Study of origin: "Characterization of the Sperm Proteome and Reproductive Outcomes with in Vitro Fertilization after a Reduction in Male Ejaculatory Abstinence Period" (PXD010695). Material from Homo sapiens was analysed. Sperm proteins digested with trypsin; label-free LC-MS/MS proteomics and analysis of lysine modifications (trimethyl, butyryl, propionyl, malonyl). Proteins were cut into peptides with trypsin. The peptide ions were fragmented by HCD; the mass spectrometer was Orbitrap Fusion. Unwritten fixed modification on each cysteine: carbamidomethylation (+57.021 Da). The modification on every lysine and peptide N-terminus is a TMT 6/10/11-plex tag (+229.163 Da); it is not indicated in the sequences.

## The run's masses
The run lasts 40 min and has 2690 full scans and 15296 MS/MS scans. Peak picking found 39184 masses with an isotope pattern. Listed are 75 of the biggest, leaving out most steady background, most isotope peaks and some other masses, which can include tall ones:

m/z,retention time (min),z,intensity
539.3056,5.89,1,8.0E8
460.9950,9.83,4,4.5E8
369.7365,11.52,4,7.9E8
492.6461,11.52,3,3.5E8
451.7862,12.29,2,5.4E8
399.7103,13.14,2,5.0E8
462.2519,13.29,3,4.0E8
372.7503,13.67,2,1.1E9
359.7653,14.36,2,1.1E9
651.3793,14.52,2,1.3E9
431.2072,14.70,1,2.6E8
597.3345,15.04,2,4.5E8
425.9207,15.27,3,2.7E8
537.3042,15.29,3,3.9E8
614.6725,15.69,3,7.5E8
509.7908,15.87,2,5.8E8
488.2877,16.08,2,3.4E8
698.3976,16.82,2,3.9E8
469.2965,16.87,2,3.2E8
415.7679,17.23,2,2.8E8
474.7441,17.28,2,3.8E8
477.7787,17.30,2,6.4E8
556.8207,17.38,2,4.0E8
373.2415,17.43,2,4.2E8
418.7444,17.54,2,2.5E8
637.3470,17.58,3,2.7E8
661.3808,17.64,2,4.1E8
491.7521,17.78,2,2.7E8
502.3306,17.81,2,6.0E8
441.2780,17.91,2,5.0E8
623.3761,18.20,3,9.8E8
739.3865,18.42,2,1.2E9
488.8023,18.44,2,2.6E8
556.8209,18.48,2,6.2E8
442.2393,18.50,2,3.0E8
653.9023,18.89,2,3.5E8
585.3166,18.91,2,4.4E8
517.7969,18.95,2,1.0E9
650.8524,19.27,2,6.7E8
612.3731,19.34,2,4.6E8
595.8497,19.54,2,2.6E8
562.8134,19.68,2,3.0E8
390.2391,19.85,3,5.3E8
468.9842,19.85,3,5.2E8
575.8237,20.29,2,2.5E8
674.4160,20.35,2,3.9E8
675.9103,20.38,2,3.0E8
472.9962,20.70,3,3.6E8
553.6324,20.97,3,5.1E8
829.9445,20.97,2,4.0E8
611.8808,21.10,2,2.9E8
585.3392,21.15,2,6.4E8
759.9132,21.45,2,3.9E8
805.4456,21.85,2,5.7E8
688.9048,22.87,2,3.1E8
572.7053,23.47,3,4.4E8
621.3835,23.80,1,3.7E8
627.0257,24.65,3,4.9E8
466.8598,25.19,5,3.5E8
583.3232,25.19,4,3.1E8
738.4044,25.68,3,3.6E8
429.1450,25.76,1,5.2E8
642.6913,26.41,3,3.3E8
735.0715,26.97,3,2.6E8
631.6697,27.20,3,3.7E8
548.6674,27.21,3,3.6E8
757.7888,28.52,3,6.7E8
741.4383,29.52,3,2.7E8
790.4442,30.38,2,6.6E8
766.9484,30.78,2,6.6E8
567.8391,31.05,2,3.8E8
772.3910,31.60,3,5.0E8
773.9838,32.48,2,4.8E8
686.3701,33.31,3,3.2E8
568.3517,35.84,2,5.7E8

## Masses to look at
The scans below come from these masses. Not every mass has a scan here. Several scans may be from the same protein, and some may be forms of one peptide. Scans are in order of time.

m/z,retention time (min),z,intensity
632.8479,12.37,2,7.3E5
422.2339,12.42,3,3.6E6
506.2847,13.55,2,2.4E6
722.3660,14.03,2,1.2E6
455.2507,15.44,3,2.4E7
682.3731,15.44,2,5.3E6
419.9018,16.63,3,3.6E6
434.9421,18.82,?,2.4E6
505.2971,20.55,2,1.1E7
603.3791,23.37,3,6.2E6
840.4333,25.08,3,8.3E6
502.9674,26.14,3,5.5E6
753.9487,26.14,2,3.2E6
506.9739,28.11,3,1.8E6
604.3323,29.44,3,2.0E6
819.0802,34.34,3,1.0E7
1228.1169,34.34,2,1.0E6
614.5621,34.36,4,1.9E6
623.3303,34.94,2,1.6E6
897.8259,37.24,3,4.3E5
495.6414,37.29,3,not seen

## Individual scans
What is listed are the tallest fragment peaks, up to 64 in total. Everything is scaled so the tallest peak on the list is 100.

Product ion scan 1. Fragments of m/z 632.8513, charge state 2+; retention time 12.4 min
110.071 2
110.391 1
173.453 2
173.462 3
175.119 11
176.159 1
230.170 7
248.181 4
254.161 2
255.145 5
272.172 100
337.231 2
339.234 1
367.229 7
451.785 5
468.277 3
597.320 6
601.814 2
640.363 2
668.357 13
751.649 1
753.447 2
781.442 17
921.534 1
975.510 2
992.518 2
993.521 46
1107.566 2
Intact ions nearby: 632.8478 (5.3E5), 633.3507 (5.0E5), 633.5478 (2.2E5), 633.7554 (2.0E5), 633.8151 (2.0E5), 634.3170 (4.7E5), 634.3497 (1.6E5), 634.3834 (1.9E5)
Candidates:
  HTEAIPDPR - fairly confident
Source protein: Sarcoplasmic/endoplasmic reticulum calcium ATPase 3 (ATP2A3, Q93084)
Peak annotations: y2 (272.172), b7 (993.521), b5 (781.442), b4 (668.357), y1 (175.119), cleaved tag (230.170), b1 (367.229), b3 (597.320), y2-NH3 (255.145), b2 (468.277), a5 (753.447), b7-H2O (975.510), y2-H2O (254.161), immonium H (110.071), a4 (640.363), a1 (339.234)

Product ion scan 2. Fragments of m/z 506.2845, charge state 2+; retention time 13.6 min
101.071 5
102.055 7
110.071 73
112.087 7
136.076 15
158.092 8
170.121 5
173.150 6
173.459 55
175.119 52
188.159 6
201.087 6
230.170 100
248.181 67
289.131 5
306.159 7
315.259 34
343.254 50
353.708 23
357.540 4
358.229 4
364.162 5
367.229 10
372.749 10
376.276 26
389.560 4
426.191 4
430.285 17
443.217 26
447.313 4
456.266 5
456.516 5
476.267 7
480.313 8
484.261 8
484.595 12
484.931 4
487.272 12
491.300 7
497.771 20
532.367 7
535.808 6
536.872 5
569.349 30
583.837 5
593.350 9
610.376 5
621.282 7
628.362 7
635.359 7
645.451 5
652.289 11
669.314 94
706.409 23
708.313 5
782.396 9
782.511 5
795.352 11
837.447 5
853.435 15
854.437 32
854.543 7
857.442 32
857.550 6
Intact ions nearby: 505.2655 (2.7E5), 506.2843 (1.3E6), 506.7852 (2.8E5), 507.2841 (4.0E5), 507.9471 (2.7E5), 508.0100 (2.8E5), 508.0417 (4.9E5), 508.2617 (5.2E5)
Candidates: unidentified

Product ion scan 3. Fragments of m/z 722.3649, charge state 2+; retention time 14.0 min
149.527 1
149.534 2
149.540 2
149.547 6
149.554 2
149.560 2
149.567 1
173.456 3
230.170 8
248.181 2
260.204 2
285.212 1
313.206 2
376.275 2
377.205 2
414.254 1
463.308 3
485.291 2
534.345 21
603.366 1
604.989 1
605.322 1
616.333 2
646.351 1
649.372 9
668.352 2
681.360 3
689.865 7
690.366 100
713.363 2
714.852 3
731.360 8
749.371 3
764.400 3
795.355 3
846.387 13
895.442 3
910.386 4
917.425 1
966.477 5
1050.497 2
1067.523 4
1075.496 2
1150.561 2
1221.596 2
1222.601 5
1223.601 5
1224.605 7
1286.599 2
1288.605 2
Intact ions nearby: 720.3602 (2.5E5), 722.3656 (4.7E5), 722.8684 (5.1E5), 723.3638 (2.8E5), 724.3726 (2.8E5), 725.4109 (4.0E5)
Candidates:
  M(+15.99)TAMDN(+0.98)ASK - confident
Source protein: ATP synthase F(1) complex subunit gamma, mitochondrial (ATP5F1C, P36542)
Peak annotations: precursor-CH4SO²⁺ (690.366), y3 (534.345), b6-CH4SO (846.387), y4 (649.372), cleaved tag (230.170), b5-CH4SO (731.360), y7 (966.477), b6 (910.386), y8 (1067.523), b5 (795.355), y2 (463.308), y5 (764.400), y6 (895.442), y1 (376.275), b1 (377.205), b3-CH4SO (485.291), precursor-H2O²⁺ (713.363), y8-NH3 (1050.497), b4-CH4SO (616.333), b7-CH4SO (917.425), b2-CH4SO (414.254)

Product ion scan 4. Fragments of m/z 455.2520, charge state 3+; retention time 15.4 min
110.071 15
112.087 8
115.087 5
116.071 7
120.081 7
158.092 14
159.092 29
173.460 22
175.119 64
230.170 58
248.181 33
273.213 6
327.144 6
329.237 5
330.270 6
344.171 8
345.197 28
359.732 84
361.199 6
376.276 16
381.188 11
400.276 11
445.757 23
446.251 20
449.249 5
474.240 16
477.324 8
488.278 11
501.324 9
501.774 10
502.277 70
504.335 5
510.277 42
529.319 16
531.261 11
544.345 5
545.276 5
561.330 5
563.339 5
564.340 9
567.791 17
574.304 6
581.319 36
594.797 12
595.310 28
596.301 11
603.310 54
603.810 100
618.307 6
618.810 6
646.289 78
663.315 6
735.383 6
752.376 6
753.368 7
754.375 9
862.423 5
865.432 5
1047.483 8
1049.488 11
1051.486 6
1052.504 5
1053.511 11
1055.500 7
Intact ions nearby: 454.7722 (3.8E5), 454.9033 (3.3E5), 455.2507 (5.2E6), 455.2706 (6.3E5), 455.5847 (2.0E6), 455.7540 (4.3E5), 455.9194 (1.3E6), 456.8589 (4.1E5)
Candidates:
  DEGDKWR - confident
Source protein: Glutathione S-transferase class-mu 26 kDa isozyme (P08515, Schistosoma japonicum)
Peak annotations: y3²⁺ (359.732), b4 (646.289), b5²⁺ (502.277), y1 (175.119), cleaved tag (230.170), y6²⁺ (510.277), immonium W (159.092), b1 (345.197), y5²⁺ (445.757), b2 (474.240), y1-NH3 (158.092), b3 (531.261), immonium R-NH3 (112.087), y2-NH3 (344.171), y2 (361.199), int(KW) (544.345), precursor-H2O³⁺ (449.249)

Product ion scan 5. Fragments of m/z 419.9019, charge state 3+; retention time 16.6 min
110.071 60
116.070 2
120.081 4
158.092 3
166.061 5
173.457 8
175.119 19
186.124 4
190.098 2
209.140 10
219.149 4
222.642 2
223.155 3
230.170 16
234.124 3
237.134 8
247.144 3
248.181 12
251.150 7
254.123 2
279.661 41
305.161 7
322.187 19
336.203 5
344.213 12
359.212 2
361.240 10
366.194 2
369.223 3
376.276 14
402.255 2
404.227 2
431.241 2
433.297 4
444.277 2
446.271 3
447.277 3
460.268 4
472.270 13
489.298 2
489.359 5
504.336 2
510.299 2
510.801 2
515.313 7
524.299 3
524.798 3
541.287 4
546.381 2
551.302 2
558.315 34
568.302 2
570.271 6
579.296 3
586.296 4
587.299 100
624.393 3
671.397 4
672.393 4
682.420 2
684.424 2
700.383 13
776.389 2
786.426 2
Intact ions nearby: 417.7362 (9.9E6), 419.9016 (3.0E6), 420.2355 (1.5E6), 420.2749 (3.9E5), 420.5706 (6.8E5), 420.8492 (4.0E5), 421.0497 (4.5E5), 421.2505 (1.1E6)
Candidates:
  NQDIHVFR - confident
Source protein: Probable phospholipid-transporting ATPase IIA (ATP9A, O75110)
Peak annotations: b3 (587.299), immonium H (110.071), y4²⁺ (279.661), y4 (558.315), y1 (175.119), y2 (322.187), cleaved tag (230.170), b2 (472.270), b4 (700.383), b1 (344.213), int(HV-CO) (209.140), int(HV) (237.134), int(IH) (251.150), y2-NH3 (305.161), b3-NH3 (570.271), y5²⁺ (336.203), immonium F (120.081), y4-NH3 (541.287), int(VF-CO) (219.149), y5 (671.397), y1-NH3 (158.092), int(IH-CO) (223.155), int(VF) (247.144), y6 (786.426), a2 (444.277), y3-NH3 (404.227)

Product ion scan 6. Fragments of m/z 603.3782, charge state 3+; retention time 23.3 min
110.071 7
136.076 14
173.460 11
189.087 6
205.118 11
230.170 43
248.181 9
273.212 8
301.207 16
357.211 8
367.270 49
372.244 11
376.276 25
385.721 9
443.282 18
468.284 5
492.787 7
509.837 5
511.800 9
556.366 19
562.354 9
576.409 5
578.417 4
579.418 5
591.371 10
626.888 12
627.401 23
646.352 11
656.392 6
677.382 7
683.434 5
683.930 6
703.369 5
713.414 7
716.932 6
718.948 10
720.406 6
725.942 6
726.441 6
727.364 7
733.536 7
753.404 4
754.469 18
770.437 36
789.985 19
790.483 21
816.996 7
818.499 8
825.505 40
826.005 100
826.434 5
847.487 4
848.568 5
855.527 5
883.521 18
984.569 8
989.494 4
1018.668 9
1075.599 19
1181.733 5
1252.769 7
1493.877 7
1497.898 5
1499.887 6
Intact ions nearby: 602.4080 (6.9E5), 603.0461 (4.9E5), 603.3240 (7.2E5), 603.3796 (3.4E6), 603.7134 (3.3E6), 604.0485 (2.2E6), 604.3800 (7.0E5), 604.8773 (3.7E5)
Candidates:
  GRQYLLDKK - tentative
Source protein: Gamma-crystallin S (CRYGS, P22914), if the peptide is right
Peak annotations: y2²⁺ (367.270), cleaved tag (230.170), y1 (376.276), b7 (1075.599), immonium Y (136.076), y2 (733.536), b8²⁺ (716.932), y7²⁺ iso1 (683.930), y7²⁺ (683.434), y3 (848.568), b5 (847.487)

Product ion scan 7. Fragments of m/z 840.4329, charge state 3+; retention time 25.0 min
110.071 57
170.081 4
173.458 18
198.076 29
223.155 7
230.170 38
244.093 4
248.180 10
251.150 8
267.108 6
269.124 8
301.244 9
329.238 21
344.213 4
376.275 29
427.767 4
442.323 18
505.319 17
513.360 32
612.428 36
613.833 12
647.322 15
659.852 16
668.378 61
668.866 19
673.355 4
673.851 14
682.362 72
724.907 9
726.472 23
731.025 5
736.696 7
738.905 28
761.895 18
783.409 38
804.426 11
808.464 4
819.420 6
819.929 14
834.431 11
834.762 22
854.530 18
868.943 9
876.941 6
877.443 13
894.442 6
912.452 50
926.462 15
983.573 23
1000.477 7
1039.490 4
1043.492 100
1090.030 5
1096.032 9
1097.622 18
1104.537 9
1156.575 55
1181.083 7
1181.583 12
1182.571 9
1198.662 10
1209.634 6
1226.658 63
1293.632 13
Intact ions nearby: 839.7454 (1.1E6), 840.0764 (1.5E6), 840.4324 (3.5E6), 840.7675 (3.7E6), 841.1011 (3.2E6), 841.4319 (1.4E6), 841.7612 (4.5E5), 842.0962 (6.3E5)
Candidates:
  VLAVNQENEHLMEDYEK - confident
Source protein: Alpha-actinin-4 (ACTN4, O43707)
Peak annotations: y6 (1043.492), b10²⁺ (682.362), b9 (1226.658), y3 (668.378), immonium H (110.071), y7 (1156.575), y5 (912.452), cleaved tag (230.170), y4 (783.409), b4 (612.428), b3 (513.360), y1 (376.275), b11²⁺ (738.905), b7 (983.573), b5 (726.472), precursor-NH3³⁺ (834.762), b1 (329.238), b6 (854.530), b8 (1097.622), b2 (442.323), y2 (505.319), b14²⁺ (926.462), y8²⁺ (647.322), b10-NH3²⁺ (673.851), y8 (1293.632), b12²⁺ (804.426), precursor-H2O³⁺ (834.431), a9 (1198.662), a1 (301.244), b13²⁺ (868.943), y16²⁺ (1096.032), int(HL) (251.150), int(HL-CO) (223.155), b9-NH3 (1209.634), int(EH) (267.108), y5-H2O (894.442), y16³⁺ (731.025), b10-H2O²⁺ (673.355), int(EN) (244.093), y15²⁺ (1039.490)

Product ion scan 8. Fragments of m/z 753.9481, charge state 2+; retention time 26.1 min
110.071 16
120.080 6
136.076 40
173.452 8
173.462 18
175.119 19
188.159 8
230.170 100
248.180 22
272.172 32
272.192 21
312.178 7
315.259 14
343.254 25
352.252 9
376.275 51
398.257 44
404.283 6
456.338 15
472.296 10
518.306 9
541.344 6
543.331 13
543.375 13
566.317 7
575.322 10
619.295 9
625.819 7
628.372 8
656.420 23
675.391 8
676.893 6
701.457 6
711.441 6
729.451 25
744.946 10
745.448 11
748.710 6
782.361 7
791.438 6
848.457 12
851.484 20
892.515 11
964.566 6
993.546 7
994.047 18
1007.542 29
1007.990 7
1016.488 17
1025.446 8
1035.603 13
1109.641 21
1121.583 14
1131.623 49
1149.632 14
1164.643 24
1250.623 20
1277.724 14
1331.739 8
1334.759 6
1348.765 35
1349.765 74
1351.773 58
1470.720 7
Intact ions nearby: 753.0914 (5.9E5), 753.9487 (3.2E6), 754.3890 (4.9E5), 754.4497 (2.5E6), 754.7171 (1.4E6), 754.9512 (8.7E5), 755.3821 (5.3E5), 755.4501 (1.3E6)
Candidates:
  IEAIPQIDK + a sodium ion in place of a proton (+21.982 Da) (site open) - fairly confident
Source protein: Glutathione S-transferase class-mu 26 kDa isozyme (P08515, Schistosoma japonicum)
Peak annotations: cleaved tag (230.170), y1 (376.275), b8 (1131.623), b1 (343.254), y8 (1164.643), b4 (656.420), y5 (851.484), a1 (315.259), y7 (1035.603), b3 (543.331), precursor-H2O²⁺ iso1 (745.448), precursor-H2O²⁺ (744.946), b2 (472.296), y7²⁺ (518.306), y6 (964.566)

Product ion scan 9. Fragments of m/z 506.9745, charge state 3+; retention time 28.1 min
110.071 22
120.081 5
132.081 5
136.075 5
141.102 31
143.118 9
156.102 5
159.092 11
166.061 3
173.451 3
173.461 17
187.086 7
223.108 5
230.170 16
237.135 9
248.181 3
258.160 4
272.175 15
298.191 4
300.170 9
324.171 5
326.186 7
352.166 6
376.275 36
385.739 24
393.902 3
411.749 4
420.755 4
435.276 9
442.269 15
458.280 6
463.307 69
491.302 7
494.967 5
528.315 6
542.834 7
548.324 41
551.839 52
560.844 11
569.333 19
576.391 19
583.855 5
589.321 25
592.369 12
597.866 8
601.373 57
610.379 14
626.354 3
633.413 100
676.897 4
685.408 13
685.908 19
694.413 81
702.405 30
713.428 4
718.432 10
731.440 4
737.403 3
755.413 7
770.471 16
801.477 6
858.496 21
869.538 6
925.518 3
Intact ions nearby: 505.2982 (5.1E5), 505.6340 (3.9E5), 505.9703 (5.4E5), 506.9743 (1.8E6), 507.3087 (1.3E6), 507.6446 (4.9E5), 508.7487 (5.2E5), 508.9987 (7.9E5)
Candidates:
  EVMLVGIGDK - fairly confident
Source protein: ATP synthase F(1) complex subunit gamma, mitochondrial (ATP5F1C, P36542)
Peak annotations: y3 (548.324), y1 (376.275), b4 (702.405), b3 (589.321), b6 (858.496), cleaved tag (230.170), y5 (718.432), y2 (491.302), b2 (458.280), b5 (801.477)

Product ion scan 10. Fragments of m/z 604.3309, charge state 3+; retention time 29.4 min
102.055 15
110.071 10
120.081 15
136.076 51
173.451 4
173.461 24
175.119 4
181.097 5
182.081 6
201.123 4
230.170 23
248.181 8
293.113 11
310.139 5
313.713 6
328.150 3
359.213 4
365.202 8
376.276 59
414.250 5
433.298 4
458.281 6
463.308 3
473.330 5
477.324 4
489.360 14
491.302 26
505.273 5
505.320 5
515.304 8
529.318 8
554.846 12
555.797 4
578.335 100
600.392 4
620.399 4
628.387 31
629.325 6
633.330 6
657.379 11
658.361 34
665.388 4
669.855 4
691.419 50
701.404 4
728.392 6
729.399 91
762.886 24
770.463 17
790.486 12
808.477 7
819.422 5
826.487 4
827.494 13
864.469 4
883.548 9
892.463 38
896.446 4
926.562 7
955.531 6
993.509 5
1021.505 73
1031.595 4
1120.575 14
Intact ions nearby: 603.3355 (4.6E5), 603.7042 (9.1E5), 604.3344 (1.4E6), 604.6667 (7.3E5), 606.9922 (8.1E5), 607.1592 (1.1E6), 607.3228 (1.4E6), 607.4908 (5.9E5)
Candidates:
  EVAEAYEVLSDK - confident
Source protein: DnaJ homolog subfamily B member 2 (DNAJB2, P25686)
Peak annotations: y3 (578.335), b5 (729.399), b7 (1021.505), y1 (376.276), immonium Y (136.076), y4 (691.419), b6 (892.463), b4 (658.361), y2 (491.302), cleaved tag (230.170), immonium E (102.055), b8 (1120.575), y5 (790.486), int(YE) (293.113), b3 (529.318), y9-NH3²⁺ (633.330), b2 (458.281), a7 (993.509), a5 (701.404), b1 (359.213), a6 (864.469), int(LS) (201.123)

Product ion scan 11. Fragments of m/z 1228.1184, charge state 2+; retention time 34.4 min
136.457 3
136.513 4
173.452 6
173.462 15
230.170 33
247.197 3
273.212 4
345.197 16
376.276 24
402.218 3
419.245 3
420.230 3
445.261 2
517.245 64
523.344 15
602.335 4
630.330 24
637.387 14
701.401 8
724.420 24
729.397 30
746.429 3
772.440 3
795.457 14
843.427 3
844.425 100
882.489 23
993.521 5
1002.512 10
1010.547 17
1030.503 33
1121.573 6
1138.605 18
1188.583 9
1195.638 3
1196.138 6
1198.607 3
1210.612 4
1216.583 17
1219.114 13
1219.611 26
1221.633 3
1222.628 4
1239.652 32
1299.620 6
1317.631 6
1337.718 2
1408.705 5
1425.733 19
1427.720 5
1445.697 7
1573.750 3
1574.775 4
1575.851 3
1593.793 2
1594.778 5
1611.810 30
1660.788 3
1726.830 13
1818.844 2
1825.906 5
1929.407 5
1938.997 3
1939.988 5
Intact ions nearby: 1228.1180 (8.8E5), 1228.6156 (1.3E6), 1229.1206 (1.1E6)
Candidates:
  DGDLVDWWTQQSASNFK - confident
Source protein: Neprilysin (MME, P08473)
Peak annotations: b6 (844.425), b3 (517.245), b7 (1030.503), cleaved tag (230.170), y9 (1239.652), y11 (1611.810), b5 (729.397), precursor-NH3²⁺ (1219.611), y4 (724.420), b4 (630.330), y1 (376.276), y6 (882.489), y10 (1425.733), y8 (1138.605), y7 (1010.547), b8 (1216.583), b1 (345.197), y2 (523.344), y5 (795.457), y3 (637.387), y12 (1726.830), precursor-H2O²⁺ (1219.114), a7 (1002.512), a8 (1188.583), a5 (701.401), b10 (1445.697), b9-H2O (1299.620), y8-NH3 (1121.573), b9 (1317.631), y11-NH3 (1594.778), y14 iso1 (1939.988), y13 (1825.906), y10-NH3 (1408.705), y7-NH3 (993.521), a4 (602.335), y9-NH3 (1222.628), y14 (1938.997), b11 (1573.750), b12 (1660.788), y9-H2O (1221.633), b2 (402.218), y11-H2O (1593.793), b14 (1818.844)

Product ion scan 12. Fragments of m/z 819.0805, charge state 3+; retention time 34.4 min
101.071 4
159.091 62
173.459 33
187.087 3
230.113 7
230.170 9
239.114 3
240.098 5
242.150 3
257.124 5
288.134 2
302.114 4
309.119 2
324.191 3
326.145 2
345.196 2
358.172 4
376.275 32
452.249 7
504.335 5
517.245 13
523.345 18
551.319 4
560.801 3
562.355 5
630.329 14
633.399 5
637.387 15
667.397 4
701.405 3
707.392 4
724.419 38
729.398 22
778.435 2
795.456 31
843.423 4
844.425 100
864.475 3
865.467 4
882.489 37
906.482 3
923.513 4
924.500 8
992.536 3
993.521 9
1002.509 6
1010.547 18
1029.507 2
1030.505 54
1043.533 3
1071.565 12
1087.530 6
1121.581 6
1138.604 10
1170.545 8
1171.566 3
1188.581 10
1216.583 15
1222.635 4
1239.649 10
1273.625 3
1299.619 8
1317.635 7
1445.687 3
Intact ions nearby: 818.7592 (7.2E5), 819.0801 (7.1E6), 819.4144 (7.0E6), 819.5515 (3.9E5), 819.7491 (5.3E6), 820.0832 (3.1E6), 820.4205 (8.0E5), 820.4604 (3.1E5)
Same neutral mass as scan 11, in a different charge state and at about the same time. Shared peaks include scan 11's y2, y3, y4, y5, y6, y7, y8 and y9.
Candidates:
  DGDLVDWWTQQSASNFK - confident
Source protein: Neprilysin (MME, P08473)
Peak annotations: b6 (844.425), immonium W (159.091), b7 (1030.505), y4 (724.419), y6 (882.489), y1 (376.275), y5 (795.456), b5 (729.398), y7 (1010.547), y2 (523.345), y3 (637.387), b8 (1216.583), b4 (630.329), b3 (517.245), y8 (1138.604), a8 (1188.581), y9 (1239.649), cleaved tag (230.170), y7-NH3 (993.521), b9-H2O (1299.619), b9 (1317.635), int(TQ) (230.113), y8-NH3 (1121.581), a7 (1002.509), int(QQ) (257.124), y9-NH3 (1222.635), immonium Q (101.071), int(DW) (302.114), int(TQQ) (358.172), y4-NH3 (707.392), y6-NH3 (865.467), y6-H2O (864.475), y8-H2O²⁺ (560.801), b10 (1445.687), a5 (701.405), y7-H2O (992.536), int(WT) (288.134), b1 (345.196), y5-NH3 (778.435)

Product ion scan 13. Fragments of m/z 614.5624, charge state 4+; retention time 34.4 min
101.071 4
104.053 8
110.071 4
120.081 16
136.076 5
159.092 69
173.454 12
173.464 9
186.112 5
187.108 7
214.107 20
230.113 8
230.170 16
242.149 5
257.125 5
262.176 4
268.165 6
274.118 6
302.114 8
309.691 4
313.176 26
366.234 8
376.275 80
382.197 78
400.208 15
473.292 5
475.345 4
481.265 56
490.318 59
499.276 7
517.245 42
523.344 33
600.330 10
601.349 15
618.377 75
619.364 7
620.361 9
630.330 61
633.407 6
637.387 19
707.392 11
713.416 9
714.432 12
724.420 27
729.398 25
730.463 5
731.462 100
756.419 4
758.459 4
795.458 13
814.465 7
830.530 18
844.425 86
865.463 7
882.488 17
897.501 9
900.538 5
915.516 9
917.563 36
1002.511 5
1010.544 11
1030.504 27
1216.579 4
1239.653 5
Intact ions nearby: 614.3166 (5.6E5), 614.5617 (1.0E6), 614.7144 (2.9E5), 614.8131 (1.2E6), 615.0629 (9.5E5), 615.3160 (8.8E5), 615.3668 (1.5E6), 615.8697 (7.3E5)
The same neutral mass as scan 12, in a different charge state and at about the same time. The peaks in common include scan 12's y1, y2, y3, y4, y5, y6, y7 and y9.
Candidates:
  DGDLVDWWTQQSASNFK - confident
Source protein: Neprilysin (MME, P08473)
Peak annotations: b6 (844.425), y1 (376.275), immonium W (159.092), b4 (630.330), b3 (517.245), y2 (523.344), y4 (724.420), b7 (1030.504), b5 (729.398), y3 (637.387), y6 (882.488), cleaved tag (230.170), immonium F (120.081), y5 (795.458), y7 (1010.544), y4-NH3 (707.392), y3-NH3 (620.361), int(DW) (302.114), int(TQ) (230.113), y6-NH3 (865.463), int(DW-CO) (274.118), int(QQ) (257.125), a7 (1002.511), y9 (1239.653), b8 (1216.579), immonium Q (101.071), y2²⁺ (262.176)

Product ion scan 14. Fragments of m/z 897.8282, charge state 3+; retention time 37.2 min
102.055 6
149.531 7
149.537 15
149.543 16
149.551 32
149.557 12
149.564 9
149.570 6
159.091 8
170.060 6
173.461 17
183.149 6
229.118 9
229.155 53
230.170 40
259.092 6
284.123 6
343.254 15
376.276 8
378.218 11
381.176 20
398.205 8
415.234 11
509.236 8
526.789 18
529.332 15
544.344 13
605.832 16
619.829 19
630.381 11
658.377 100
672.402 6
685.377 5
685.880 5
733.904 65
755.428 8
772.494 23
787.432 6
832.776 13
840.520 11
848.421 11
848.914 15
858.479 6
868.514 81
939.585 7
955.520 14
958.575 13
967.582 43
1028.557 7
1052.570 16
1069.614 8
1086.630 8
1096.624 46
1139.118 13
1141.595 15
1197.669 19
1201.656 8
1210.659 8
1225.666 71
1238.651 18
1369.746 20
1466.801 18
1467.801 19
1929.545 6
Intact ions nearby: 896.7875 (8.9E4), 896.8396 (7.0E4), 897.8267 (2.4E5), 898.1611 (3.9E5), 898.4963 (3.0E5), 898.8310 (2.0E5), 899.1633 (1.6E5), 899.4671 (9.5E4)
Candidates:
  LWEPLVEEPPADQWKWPI - confident
Source protein: NADH dehydrogenase [ubiquinone] 1 alpha subcomplex subunit 5 (NDUFA5, Q16718)
Peak annotations: b3 (658.377), b5 (868.514), b8 (1225.666), y10²⁺ (733.904), y2 (229.155), b7 (1096.624), b6 (967.582), cleaved tag (230.170), y4 (772.494), int(PPAD) (381.176), y9 (1369.746), a8 (1197.669), y10 iso1 (1467.801), y10 (1466.801), b2 (529.332), b1 (343.254), int(PADQWK) (955.520), y5 (958.575), b15²⁺ (1139.118), int(WK) (544.344), a5 (840.520), a3 (630.381), y3 (415.234), int(VE) (229.118), y7 (1201.656), immonium W (159.091), b4 (755.428), y6 (1086.630), int(PPADQ) (509.236), a6 (939.585), int(EE) (259.092), int(QWK) (672.402), int(QWKW) (858.479), immonium E (102.055), int(DQWK) (787.432), int(PAD) (284.123), y9²⁺ iso1 (685.880), y9²⁺ (685.377)

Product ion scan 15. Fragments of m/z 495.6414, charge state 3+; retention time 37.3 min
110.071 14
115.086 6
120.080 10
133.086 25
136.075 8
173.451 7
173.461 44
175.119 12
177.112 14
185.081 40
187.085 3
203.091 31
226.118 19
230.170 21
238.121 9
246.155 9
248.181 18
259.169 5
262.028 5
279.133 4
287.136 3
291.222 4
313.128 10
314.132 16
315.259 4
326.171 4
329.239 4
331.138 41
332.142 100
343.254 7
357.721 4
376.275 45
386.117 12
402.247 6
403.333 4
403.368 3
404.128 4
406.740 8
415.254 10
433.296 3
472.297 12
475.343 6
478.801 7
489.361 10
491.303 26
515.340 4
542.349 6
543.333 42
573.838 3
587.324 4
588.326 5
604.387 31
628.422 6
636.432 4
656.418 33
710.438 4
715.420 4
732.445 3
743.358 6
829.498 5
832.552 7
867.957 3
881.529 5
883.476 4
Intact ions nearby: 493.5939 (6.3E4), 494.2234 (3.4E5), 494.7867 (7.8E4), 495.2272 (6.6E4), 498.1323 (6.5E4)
Relative to scan 8, this peptide measures about 21.98 Da lighter. The peaks in common include scan 8's b1, b2, b3, b4 and y1. Moved by the same mass: scan 8's y5 to 829.498.
Candidates:
  IEAIPQIDK - confident
Source protein: Glutathione S-transferase class-mu 26 kDa isozyme (P08515, Schistosoma japonicum)
Peak annotations: y1 (376.275), b3 (543.333), b4 (656.418), y3 (604.387), y2 (491.303), cleaved tag (230.170), b2 (472.297), y5²⁺ (415.254), y2²⁺ (246.155), y5-NH3²⁺ (406.740), b1 (343.254), a4 (628.422), y5 (829.498), b6 (881.529), y4-NH3 (715.420), a3 (515.340), y4-H2O²⁺ (357.721), a1 (315.259), y4 (732.445)

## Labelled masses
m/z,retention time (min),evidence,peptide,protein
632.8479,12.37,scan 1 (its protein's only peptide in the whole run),HTEAIPDPR,ATP2A3 (rests on one peptide)
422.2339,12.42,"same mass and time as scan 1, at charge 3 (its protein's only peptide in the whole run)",HTEAIPDPR,ATP2A3 (rests on one peptide)
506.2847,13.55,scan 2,unknown,-
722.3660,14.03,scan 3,M(+15.99)TAMDN(+0.98)ASK,ATP5F1C
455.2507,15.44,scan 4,DEGDKWR,Glutathione S-transferase class-mu 26 kDa isozyme (P08515)
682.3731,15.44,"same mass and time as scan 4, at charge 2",DEGDKWR,Glutathione S-transferase class-mu 26 kDa isozyme (P08515)
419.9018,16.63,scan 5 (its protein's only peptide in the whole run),NQDIHVFR,ATP9A (rests on one peptide)
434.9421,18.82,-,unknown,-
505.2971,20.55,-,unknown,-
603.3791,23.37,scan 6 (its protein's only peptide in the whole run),GRQYLLDKK (uncertain),"CRYGS, if the peptide is right (rests on one peptide)"
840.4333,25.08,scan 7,VLAVNQENEHLMEDYEK,ACTN4
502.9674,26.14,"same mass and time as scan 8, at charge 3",IEAIPQIDK with a sodium ion in place of a proton (+21.982 Da); the site is not settled,Glutathione S-transferase class-mu 26 kDa isozyme (P08515)
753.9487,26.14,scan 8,IEAIPQIDK with a sodium ion in place of a proton (+21.982 Da) (unlocalised),Glutathione S-transferase class-mu 26 kDa isozyme (P08515)
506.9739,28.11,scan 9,EVMLVGIGDK,ATP5F1C
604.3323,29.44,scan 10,EVAEAYEVLSDK,DNAJB2
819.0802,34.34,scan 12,DGDLVDWWTQQSASNFK,MME
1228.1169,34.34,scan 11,DGDLVDWWTQQSASNFK,MME
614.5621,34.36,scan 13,DGDLVDWWTQQSASNFK,MME
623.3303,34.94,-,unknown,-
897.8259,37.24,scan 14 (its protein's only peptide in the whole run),LWEPLVEEPPADQWKWPI,NDUFA5 (rests on one peptide)
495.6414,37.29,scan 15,IEAIPQIDK,Glutathione S-transferase class-mu 26 kDa isozyme (P08515)

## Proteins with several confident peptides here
- Scans 3 and 9: 2 peptides of ATP synthase F(1) complex subunit gamma, mitochondrial (ATP5F1C, P36542). These scans cover residues 127-136 and 254-262 of its 298 residues.
- Scans 4, 8 and 15: 2 peptides of Glutathione S-transferase class-mu 26 kDa isozyme (P08515, Schistosoma japonicum). These scans cover residues 36-42 and 183-191 of its 218 residues.